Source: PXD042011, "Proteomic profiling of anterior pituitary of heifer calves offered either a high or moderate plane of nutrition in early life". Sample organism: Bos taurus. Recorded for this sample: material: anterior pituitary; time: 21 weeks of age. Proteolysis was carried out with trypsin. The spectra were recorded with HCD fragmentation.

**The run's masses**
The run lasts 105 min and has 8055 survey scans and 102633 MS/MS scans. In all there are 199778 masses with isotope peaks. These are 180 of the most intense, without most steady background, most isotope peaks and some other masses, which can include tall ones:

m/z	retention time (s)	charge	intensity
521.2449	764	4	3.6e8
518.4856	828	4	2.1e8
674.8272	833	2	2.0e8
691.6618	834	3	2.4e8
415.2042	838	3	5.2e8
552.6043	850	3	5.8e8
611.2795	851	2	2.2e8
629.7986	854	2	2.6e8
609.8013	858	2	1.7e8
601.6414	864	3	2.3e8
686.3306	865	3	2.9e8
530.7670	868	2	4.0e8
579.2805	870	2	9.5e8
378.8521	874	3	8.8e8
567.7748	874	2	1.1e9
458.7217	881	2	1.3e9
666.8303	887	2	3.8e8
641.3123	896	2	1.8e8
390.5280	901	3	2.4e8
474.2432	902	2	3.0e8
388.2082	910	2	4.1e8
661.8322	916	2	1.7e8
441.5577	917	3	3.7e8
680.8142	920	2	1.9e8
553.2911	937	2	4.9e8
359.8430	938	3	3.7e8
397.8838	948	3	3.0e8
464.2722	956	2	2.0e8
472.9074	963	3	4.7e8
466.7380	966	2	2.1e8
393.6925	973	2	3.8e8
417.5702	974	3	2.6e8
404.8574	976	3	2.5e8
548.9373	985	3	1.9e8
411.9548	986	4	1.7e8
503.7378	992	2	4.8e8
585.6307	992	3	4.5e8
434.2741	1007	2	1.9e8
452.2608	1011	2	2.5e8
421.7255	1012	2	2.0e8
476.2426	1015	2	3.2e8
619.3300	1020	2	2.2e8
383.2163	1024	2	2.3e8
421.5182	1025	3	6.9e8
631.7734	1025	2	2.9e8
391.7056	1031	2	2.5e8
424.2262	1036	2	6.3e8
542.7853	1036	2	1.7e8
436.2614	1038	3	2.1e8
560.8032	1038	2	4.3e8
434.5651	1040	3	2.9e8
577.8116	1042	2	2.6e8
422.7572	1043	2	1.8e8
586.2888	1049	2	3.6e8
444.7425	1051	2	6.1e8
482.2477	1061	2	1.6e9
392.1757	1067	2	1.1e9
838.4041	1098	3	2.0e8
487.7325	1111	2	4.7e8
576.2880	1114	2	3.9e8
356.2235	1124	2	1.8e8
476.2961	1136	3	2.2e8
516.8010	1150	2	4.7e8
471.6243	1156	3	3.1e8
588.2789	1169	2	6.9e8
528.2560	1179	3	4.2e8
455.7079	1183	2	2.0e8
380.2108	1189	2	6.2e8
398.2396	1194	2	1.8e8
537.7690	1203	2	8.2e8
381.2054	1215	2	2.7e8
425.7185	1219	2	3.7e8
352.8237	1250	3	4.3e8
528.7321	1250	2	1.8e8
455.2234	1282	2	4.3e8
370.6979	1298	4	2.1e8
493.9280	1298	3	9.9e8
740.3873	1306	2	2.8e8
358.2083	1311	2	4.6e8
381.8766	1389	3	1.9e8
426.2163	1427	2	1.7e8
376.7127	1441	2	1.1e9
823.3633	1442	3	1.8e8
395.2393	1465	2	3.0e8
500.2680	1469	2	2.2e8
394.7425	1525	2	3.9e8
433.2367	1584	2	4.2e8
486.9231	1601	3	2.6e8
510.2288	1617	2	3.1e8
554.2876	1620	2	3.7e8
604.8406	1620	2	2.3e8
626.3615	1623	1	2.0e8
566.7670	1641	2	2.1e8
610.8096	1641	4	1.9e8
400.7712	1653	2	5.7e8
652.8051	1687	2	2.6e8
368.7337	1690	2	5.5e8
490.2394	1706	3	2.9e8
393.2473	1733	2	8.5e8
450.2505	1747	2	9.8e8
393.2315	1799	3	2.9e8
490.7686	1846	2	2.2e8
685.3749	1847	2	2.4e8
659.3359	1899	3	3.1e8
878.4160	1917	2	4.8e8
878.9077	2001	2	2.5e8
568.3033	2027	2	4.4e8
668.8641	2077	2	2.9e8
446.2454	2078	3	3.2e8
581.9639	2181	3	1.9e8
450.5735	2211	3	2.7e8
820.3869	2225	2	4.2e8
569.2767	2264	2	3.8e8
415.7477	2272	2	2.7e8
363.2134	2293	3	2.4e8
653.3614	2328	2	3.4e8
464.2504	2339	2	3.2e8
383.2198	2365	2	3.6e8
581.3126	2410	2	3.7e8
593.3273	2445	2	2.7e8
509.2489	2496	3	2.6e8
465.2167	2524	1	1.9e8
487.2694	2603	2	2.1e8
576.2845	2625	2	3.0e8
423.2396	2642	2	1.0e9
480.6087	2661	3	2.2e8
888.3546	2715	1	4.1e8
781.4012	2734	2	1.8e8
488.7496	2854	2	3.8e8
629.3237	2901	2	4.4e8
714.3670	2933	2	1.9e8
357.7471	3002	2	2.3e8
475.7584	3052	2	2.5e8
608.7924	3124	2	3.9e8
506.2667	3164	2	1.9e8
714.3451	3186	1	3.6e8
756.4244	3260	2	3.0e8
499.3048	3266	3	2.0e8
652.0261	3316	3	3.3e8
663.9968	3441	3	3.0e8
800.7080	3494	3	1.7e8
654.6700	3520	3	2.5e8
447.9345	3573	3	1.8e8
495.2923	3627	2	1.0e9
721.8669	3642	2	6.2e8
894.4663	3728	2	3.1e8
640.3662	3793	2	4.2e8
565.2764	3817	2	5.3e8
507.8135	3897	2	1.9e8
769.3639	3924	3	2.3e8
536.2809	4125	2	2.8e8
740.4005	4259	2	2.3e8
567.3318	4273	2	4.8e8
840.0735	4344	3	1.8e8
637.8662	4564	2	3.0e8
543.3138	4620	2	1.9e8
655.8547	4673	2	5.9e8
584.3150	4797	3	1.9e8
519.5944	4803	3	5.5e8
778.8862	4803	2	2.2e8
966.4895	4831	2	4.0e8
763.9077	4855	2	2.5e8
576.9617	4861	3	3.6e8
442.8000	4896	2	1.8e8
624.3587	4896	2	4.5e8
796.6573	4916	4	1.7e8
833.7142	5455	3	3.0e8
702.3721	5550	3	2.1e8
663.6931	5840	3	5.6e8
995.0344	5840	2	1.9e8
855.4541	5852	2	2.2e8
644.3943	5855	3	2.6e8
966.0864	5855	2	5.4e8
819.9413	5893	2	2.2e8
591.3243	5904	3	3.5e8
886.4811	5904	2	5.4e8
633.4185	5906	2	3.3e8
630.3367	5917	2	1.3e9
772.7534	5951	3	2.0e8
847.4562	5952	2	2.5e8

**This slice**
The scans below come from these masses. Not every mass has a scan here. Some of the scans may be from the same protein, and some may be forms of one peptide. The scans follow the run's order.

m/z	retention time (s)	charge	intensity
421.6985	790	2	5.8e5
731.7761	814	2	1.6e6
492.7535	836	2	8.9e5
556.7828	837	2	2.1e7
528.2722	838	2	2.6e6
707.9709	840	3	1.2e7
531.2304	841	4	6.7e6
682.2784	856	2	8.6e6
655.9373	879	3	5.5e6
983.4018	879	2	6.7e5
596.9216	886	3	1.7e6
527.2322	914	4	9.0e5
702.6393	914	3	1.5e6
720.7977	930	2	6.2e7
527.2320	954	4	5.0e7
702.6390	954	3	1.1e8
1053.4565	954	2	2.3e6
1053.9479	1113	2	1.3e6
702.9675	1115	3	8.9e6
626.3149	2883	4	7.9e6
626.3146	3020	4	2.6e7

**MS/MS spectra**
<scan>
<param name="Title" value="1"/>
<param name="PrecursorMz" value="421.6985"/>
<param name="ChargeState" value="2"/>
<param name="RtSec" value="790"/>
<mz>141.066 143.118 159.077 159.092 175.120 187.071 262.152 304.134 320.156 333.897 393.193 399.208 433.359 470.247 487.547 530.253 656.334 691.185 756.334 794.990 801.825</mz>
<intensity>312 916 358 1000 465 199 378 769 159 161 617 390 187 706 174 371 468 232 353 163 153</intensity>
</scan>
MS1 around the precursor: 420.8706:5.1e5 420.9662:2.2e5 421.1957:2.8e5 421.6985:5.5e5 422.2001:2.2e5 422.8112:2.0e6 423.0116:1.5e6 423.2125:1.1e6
Peak assignments: a2 (159.077); imm. W (159.092); y1 (175.120); b2 (187.071); y2 (262.152); y5-NH3^2 (320.156); y6^2 (393.193); y3 (399.208); y4 (470.247); y5 (656.334)
Candidate peptides:
#1 GEWAHSR - 99%
Source protein: Chromogranin-A (CHGA, P05059)

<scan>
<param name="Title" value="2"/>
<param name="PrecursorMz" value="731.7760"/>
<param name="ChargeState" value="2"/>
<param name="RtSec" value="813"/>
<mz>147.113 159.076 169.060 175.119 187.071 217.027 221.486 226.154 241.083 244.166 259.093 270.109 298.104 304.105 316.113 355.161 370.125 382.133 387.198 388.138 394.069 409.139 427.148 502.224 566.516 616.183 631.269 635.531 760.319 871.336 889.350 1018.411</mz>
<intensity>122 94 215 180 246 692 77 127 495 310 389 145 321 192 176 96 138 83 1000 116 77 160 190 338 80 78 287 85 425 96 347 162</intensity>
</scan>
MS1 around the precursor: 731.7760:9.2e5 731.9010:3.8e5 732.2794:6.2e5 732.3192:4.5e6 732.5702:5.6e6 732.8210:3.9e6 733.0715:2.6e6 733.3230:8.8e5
Peak assignments: a2 (159.076); b2-H2O (169.060); y1 (175.119); b2 (187.071); internal-EE-H2O (241.083); internal-EE (259.093); b3-H2O (298.104); b3 (316.113); internal-EEE-H2O (370.125); y3 (387.198); internal-EEE (388.138); b4-H2O (427.148); y4 (502.224); y5 (631.269); y6 (760.319); y7-H2O (871.336); y7 (889.350); y8 (1018.411)
Candidate peptides:
#1 EGEEEEEEDPDR - 99%
Source protein: Chromogranin-A (CHGA, P05059)

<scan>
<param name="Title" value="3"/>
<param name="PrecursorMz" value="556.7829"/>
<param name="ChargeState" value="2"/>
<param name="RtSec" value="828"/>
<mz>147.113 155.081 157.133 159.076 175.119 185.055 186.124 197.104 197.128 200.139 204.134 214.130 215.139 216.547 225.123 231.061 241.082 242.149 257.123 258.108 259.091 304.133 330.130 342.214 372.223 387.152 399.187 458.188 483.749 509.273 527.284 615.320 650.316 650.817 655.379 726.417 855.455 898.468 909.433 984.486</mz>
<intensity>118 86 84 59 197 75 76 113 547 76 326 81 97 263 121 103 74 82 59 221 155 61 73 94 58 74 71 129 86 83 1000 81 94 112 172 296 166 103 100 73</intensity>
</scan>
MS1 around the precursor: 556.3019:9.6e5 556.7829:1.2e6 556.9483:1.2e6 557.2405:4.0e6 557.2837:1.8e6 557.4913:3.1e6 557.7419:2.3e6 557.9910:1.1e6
Peak assignments: y1 (147.113); y2-H2O (186.124); internal-AK (200.139); y2 (204.134); internal-EE-H2O (241.082); b3 (258.108); internal-EE (259.091); internal-AEE (330.130); b4 (387.152); b5 (458.188); y9-H2O^2 (483.749); y5-H2O (509.273); y5 (527.284); y6 (655.379); y7 (726.417); y8 (855.455); b9 (909.433)
Candidate peptides:
#1 GAEEAKPPEGK - 99%
Source protein: Chromogranin-A (CHGA, P05059)

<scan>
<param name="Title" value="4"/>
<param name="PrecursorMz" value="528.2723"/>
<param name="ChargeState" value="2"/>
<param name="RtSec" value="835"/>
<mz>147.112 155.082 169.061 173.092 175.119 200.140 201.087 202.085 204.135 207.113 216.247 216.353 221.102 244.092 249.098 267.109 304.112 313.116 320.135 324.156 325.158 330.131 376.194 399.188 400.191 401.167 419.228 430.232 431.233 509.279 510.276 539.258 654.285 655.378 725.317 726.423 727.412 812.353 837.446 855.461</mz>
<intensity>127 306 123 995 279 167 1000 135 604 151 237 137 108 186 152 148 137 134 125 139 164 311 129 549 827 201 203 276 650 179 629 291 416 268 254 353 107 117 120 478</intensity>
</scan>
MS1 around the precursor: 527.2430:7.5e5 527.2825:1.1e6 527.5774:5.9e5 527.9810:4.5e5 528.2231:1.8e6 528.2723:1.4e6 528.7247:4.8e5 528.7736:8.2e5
Against scan 3, this peptide measures about 57.02 Da lighter. The two peak together, so the shorter may have broken off the longer in the ion source. Shared peaks include that scan's y1, y2, y6, y7 and y8. Shifted by that mass: scan 3's b3 to 201.087 (b2 here), b4 to 330.131 (b3 here), b5 to 401.167 (b4 here).
Peak assignments: y1 (147.112); a2 (173.092); internal-AK (200.140); b2 (201.087); y2 (204.135); internal-PPE (324.156); b3 (330.131); b4 (401.167); y8-H2O^2 (419.228); y4 (430.232); y5-H2O (509.279); y6 (655.378); y7 (726.423); y8-H2O (837.446); y8 (855.461)
Candidate peptides:
#1 AEEAKPPEGK - 99%
Source protein: Chromogranin-A (CHGA, P05059)

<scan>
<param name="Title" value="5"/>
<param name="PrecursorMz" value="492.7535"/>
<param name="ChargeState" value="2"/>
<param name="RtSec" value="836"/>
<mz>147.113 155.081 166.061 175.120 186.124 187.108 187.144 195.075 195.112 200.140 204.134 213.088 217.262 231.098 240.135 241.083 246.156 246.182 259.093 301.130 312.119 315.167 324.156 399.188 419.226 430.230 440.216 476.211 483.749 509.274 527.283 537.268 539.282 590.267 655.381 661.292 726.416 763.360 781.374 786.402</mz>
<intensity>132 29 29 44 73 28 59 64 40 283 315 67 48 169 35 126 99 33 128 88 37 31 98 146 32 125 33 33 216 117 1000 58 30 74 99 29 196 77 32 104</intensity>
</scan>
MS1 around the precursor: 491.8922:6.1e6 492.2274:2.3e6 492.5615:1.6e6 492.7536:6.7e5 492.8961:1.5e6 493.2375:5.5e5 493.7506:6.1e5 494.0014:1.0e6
Against scan 4, this peptide measures about 71.04 Da lighter. Recurring here: that scan's y1, y2, y4, y6 and y7. Moved by the same mass: scan 4's b3 to 259.093 (b2 here).
Peak assignments: y1 (147.113); y2-H2O (186.124); y2-NH3 (187.108); internal-PP (195.112); internal-AK (200.140); y2 (204.134); a2 (231.098); b2-H2O (241.083); b2 (259.093); b3-H2O (312.119); y3-H2O (315.167); internal-PPE (324.156); y8-H2O^2 (419.226); y4 (430.230); b4-H2O (440.216); precursor-H2O^2 (483.749); y5-H2O (509.274); y5 (527.283); b5-H2O (537.268); y6 (655.381); y7 (726.416); b7-H2O (763.360); b7 (781.374)
Candidate peptides:
#1 EEAKPPEGK - 99%
Source protein: Chromogranin-A (CHGA, P05059)

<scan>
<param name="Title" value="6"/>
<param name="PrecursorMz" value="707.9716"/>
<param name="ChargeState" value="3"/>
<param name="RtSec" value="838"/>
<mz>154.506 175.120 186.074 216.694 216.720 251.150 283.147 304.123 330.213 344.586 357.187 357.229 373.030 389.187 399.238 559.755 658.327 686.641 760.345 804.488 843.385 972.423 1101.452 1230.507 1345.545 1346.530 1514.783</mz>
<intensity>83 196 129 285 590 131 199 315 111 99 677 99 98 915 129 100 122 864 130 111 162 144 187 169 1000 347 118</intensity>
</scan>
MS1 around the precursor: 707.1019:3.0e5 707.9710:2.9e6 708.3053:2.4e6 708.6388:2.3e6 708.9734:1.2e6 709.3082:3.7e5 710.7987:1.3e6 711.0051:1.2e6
Peak assignments: y1 (175.120); y4-CH4SO^2 (251.150); y4^2 (283.147); y6-CH4SO^2 (357.187); y6^2 (389.187); b3 (399.238); precursor-CH4SO^3 (686.641); y6-NH3 (760.345); b7 (843.385); b8 (972.423); b9 (1101.452); b10 (1230.507); b11 (1345.545)
Candidate peptides:
#1 RLEGEEEEEEDPDRSM(+15.99)R - 99%
Source protein: Chromogranin-A (CHGA, P05059)

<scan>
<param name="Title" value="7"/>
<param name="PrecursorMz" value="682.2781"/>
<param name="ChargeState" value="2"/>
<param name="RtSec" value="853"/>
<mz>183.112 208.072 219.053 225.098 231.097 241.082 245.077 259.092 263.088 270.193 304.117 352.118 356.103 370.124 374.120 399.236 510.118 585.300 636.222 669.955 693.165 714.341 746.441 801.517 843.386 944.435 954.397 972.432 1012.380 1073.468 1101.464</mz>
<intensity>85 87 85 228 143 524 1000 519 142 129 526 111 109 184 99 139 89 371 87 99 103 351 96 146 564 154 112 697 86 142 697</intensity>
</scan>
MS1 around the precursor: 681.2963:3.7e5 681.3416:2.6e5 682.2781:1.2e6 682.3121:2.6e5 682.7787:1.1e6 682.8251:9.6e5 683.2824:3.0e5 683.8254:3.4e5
Relative to scan 6, this peptide measures about 758.35 Da lighter. The peaks in common include scan 6's b3, b7, b8 and b9.
Peak assignments: internal-EE-CO (231.097); internal-EE-H2O (241.082); y2-H2O (245.077); internal-EE (259.092); y2 (263.088); b2 (270.193); y3-H2O (374.120); b3 (399.236); b5 (585.300); b6 (714.341); b7 (843.386); a8 (944.435); b8 (972.432); b9 (1101.464)
Candidate peptides:
#1 RLEGEEEEEED - 99%
Source protein: Chromogranin-A (CHGA, P05059)

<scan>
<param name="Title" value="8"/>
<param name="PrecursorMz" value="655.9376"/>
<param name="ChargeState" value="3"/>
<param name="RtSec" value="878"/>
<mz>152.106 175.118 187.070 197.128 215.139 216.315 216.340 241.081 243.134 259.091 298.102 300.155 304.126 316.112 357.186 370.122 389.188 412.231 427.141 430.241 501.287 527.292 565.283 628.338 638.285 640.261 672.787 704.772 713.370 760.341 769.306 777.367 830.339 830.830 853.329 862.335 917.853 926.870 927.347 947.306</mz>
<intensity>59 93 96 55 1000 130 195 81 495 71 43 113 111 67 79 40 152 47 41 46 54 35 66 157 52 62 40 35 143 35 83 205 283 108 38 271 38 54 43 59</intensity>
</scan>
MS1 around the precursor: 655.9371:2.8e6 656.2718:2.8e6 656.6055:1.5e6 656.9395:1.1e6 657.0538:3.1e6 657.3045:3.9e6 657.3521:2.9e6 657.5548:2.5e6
Against scan 6, this peptide measures about 156.10 Da lighter. The peaks in common include that scan's y1 and y6^2. Shifted by that mass: scan 6's b3 to 243.134 (b2 here).
Peak assignments: y1 (175.118); internal-EG (187.070); a2 (215.139); internal-EE-H2O (241.081); b2 (243.134); internal-EE (259.091); internal-EGE-H2O (298.102); b3 (300.155); internal-EGE (316.112); y6-CH4SO^2 (357.186); y6^2 (389.188); y4-CH4SO (501.287); y4 (565.283); y10^2 (640.261); y11-CH4SO^2 (672.787); y11^2 (704.772); y6-CH4SO (713.370); y6-NH3 (760.341); y12^2 (769.306); y6 (777.367); y14-CH4SO^2 (830.339); y14-H2O^2 (853.329); y14^2 (862.335); y15-H2O^2 (917.853); y15^2 (926.870); b8-H2O (927.347)
Candidate peptides:
#1 LEGEEEEEEDPDRSM(+15.99)R - 99%
Source protein: Chromogranin-A (CHGA, P05059)

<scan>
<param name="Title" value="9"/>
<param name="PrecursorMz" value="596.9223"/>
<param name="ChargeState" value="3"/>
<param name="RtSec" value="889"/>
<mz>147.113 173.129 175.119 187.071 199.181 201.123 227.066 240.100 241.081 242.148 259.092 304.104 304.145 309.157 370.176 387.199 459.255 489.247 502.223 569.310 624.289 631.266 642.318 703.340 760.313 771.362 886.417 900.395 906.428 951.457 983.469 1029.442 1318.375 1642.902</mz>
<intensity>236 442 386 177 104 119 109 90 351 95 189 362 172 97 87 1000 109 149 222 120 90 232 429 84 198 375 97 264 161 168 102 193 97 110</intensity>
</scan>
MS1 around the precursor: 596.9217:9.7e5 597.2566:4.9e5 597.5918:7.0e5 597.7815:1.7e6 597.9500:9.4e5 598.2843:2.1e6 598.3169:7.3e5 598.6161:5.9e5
Compared with scan 2, the neutral mass is about 326.21 Da heavier. Shared peaks include scan 2's y1, y3, y4, y5 and y6. Moved by the same mass: scan 2's b3 to 642.318 (b5 here).
Peak assignments: y1 (175.119); internal-EG (187.071); internal-EE-H2O (241.081); internal-EE (259.092); y3-NH3 (370.176); y3 (387.199); y4 (502.223); y5 (631.266); b5 (642.318); y6 (760.313); b6 (771.362); b7 (900.395); b8 (1029.442)
Candidate peptides:
#1 (+57.02)-RLEGEEEEEEDPDR - 55%
#2 RLEGE(+57.02)EEEEEDPDR - 5%
#3 other - 40%
Too few site-determining ions to place the modification firmly.
Source protein: Chromogranin-A (CHGA, P05059), if the peptide is right

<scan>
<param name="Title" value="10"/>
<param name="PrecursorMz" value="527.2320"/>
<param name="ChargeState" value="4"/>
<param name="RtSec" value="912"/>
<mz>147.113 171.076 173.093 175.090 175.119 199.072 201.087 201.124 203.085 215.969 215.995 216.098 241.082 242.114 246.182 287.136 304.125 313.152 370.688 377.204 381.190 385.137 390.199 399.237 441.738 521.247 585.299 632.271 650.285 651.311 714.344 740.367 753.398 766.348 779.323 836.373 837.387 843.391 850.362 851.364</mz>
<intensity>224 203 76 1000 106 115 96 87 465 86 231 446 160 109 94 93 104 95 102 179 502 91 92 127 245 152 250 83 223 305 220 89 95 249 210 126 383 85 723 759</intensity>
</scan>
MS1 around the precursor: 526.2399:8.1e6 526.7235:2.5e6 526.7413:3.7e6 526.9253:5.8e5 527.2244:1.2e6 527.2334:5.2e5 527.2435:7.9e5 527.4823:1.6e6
Compared with scan 6, the neutral mass is about 15.99 Da lighter. The peaks in common include scan 6's b3, b7 and y1. Moved by the same mass, divided by the ion's charge: scan 6's y6^2 to 381.190.
Peak assignments: y1 (175.119); y6^2 (381.190); b3 (399.237); b5 (585.299); y10^2 (632.271); b6 (714.344); b13^2 (779.323); b7 (843.391)
Candidate peptides:
#1 RLEGEEEEEEDPDRSMR - 90%
Source protein: Chromogranin-A (CHGA, P05059)

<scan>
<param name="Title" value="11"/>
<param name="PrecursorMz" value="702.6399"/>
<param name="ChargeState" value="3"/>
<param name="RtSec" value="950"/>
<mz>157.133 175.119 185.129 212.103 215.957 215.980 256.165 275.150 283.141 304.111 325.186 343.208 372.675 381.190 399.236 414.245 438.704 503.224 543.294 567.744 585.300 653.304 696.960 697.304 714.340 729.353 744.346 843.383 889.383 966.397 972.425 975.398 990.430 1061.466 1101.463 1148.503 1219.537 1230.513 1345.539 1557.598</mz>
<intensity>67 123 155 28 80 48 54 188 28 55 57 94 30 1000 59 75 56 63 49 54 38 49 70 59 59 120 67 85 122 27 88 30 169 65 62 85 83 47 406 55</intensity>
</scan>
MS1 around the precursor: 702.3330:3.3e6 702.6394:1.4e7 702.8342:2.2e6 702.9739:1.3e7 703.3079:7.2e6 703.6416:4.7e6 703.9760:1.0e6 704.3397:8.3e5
The same neutral mass as scan 10, at another charge. Recurring here: scan 10's b3, b5, b6, b7, y1 and y6^2.
Peak assignments: y1 (175.119); y4^2 (275.150); y6-NH3^2 (372.675); y6^2 (381.190); b3 (399.236); y7^2 (438.704); y8^2 (503.224); y9^2 (567.744); b5 (585.300); precursor-NH3^3 (696.960); b6 (714.340); y6-NH3 (744.346); b7 (843.383); b16^2 (966.397); b8 (972.425); y16^2 (975.398); b9 (1101.463); b10 (1230.513); b11 (1345.539)
Candidate peptides:
#1 RLEGEEEEEEDPDRSMR - 99%
Source protein: Chromogranin-A (CHGA, P05059)
Another precursor seems to contribute: IAASATC(+57.02)GEEAPAR, 2+, precursor 702.33. Ions: b2 (185.129); b3 (256.165); y3 (343.208); y4 (414.245); y7 (729.353); y8 (889.383); y9 (990.430); y10 (1061.466); y11 (1148.503); y12 (1219.537)

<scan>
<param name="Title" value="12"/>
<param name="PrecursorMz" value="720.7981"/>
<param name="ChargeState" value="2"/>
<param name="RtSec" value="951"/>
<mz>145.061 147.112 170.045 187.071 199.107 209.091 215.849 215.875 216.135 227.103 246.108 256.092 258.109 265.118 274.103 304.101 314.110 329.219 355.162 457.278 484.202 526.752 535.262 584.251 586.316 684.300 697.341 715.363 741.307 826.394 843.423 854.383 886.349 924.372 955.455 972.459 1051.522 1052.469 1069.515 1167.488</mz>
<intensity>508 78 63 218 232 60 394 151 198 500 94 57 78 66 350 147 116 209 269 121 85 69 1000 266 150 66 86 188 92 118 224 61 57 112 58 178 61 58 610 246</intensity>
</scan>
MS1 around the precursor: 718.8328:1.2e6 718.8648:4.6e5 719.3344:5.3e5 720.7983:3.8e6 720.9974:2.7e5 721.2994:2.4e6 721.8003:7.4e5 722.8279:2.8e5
Peak assignments: b2 (145.061); y1 (147.112); internal-GE (187.071); internal-EP-CO (199.107); internal-EP-H2O (209.091); y2-H3PO4 (216.135); internal-EP (227.103); a3 (246.108); b3-H2O (256.092); internal-EQ (258.109); b3 (274.103); y2 (314.110); y3-H3PO4 (329.219); internal-PEQ (355.162); y4-H3PO4 (457.278); internal-EPEQ (484.202); y9-H3PO4^2 (535.262); y9^2 (584.251); y5-H3PO4 (586.316); y5 (684.300); y6-H3PO4 (715.363); internal-PEQEEQ (741.307); y7-H3PO4 (843.423); b8 (886.349); y7-NH3 (924.372); y8-H3PO4 (972.459); y9-H3PO4 (1069.515); y9 (1167.488)
Candidate peptides:
#1 SGEPEQEEQLS(+79.97)K - 99%
Source protein: Chromogranin-A (CHGA, P05059)

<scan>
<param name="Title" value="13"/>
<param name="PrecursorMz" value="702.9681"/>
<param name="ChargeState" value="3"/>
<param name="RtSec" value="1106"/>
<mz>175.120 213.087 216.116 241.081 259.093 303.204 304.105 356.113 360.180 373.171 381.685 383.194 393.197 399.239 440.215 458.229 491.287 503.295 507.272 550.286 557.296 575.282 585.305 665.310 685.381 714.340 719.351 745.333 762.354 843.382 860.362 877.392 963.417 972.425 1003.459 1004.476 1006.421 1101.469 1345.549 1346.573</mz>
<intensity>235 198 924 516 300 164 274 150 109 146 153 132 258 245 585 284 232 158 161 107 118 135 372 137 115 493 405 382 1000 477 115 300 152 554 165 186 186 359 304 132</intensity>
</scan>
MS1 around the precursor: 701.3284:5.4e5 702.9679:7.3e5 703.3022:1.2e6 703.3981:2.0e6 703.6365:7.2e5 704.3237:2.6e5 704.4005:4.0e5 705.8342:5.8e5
Against scan 10, this peptide measures about 0.98 Da heavier. The peaks in common include scan 10's b3, b5, b6, b7 and y1. Shifted by that mass, divided by the ion's charge: scan 10's y6^2 to 381.685.
Peak assignments: y1 (175.120); internal-DP (213.087); internal-EE (259.093); y6-NH3^2 (373.171); y6^2 (381.685); y3 (393.197); b3 (399.239); y4 (550.286); b5 (585.305); y5 (665.310); b6 (714.340); y6-NH3 (745.333); y6 (762.354); b7 (843.382); y7-NH3 (860.362); y7 (877.392); b8 (972.425); y8 (1006.421); b9 (1101.469); b11 (1345.549)
Candidate peptides:
#1 RLEGEEEEEEDPDR(+0.98)SMR - 90%
Source protein: Chromogranin-A (CHGA, P05059)

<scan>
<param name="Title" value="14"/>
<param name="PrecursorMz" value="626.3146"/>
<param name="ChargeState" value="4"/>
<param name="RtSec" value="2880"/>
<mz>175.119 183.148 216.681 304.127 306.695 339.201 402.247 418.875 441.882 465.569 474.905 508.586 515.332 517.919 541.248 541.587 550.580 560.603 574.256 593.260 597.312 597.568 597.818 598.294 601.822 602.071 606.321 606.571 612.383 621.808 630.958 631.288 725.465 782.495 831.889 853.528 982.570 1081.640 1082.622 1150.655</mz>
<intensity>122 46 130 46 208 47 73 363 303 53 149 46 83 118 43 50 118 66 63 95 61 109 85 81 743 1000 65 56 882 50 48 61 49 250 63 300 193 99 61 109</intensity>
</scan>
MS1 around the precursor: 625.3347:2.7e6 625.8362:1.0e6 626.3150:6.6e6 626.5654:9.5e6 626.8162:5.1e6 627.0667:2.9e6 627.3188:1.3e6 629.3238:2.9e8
Peak assignments: y1 (175.119); y5^2 (306.695); internal-PLQ (339.201); y3 (402.247); b10^3 (418.875); y4 (515.332); b13^3 (550.580); b14^3 (574.256); b15^3 (593.260); precursor-H3PO4^4 (601.822); precursor-H3PO4^4 13C (602.071); y5 (612.383); precursor-H2O^4 (621.808); b16^3 (630.958); b16^3 13C (631.288); y6 (725.465); y7 (782.495); y8 (853.528); y9 (982.570); y10 (1081.640); y11-H3PO4 (1150.655)
Candidate peptides:
#1 RGWRPNSREDS(+79.97)VEAGLPLQVR - 65%
#2 RGWRPNS(+79.97)REDSVEAGLPLQVR - 25%
Too few site-determining ions to place the modification firmly.
Source protein: Chromogranin-A (CHGA, P05059)

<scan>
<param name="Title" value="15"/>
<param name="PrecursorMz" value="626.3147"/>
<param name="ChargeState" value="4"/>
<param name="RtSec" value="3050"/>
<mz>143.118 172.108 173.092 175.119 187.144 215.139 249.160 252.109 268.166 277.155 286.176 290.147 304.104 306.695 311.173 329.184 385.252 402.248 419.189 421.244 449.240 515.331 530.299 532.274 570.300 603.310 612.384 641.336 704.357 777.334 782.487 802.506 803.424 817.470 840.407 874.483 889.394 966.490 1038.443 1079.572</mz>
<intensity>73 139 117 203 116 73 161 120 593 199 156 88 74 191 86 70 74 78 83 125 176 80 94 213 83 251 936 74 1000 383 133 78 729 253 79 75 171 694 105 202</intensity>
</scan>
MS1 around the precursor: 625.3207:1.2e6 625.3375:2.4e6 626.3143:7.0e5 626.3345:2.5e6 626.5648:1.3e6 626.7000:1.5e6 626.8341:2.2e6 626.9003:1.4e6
Peak assignments: y1 (175.119); internal-GLP (268.166); y5^2 (306.695); y3 (402.248); y4 (515.331); b9^2 (570.300); y5 (612.384); y7 (782.487); b15-H3PO4^2 (840.407); b15^2 (889.394)
Candidate peptides:
#1 RGWRPNSREDS(+79.97)VEAGLPLQVR - 50%
#2 RGWRPNS(+79.97)REDSVEAGLPLQVR - 25%
#3 other - 25%
Too few site-determining ions to place the modification firmly.
Source protein: Chromogranin-A (CHGA, P05059), if the peptide is right

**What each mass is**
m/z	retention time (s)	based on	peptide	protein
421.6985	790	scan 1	GEWAHSR	CHGA
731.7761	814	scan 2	EGEEEEEEDPDR	CHGA
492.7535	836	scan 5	EEAKPPEGK	CHGA
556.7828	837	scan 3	GAEEAKPPEGK	CHGA
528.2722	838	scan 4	AEEAKPPEGK	CHGA
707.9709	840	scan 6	RLEGEEEEEEDPDRSM(+15.99)R	CHGA
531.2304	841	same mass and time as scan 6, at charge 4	RLEGEEEEEEDPDRSM(+15.99)R	CHGA
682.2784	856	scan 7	RLEGEEEEEED	CHGA
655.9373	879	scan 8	LEGEEEEEEDPDRSM(+15.99)R	CHGA
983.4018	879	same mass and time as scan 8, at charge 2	LEGEEEEEEDPDRSM(+15.99)R	CHGA
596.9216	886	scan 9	(+57.02)-RLEGEEEEEEDPDR (uncertain)	CHGA, if the peptide is right
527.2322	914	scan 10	RLEGEEEEEEDPDRSMR	CHGA
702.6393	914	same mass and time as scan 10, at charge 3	RLEGEEEEEEDPDRSMR	CHGA
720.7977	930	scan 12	SGEPEQEEQLS(+79.97)K	CHGA
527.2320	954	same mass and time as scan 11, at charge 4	RLEGEEEEEEDPDRSMR	CHGA
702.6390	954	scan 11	RLEGEEEEEEDPDRSMR	CHGA
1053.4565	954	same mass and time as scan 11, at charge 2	RLEGEEEEEEDPDRSMR	CHGA
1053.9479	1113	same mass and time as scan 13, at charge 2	RLEGEEEEEEDPDR(+0.98)SMR	CHGA
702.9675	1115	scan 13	RLEGEEEEEEDPDR(+0.98)SMR	CHGA
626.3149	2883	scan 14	RGWRPNSREDS(+79.97)VEAGLPLQVR (site uncertain)	CHGA
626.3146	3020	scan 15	RGWRPNSREDS(+79.97)VEAGLPLQVR (uncertain)	CHGA, if the peptide is right

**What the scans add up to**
- Scans 1, 2, 3, 4, 5, 6, 7, 8, 10, 11, 12, 13 and 14: 10 peptides of Chromogranin-A (CHGA, P05059). These scans cover residues 279-296, 315-326, 349-365 and 384-404 of its 449 residues. Scans 9 and 15 may belong here too.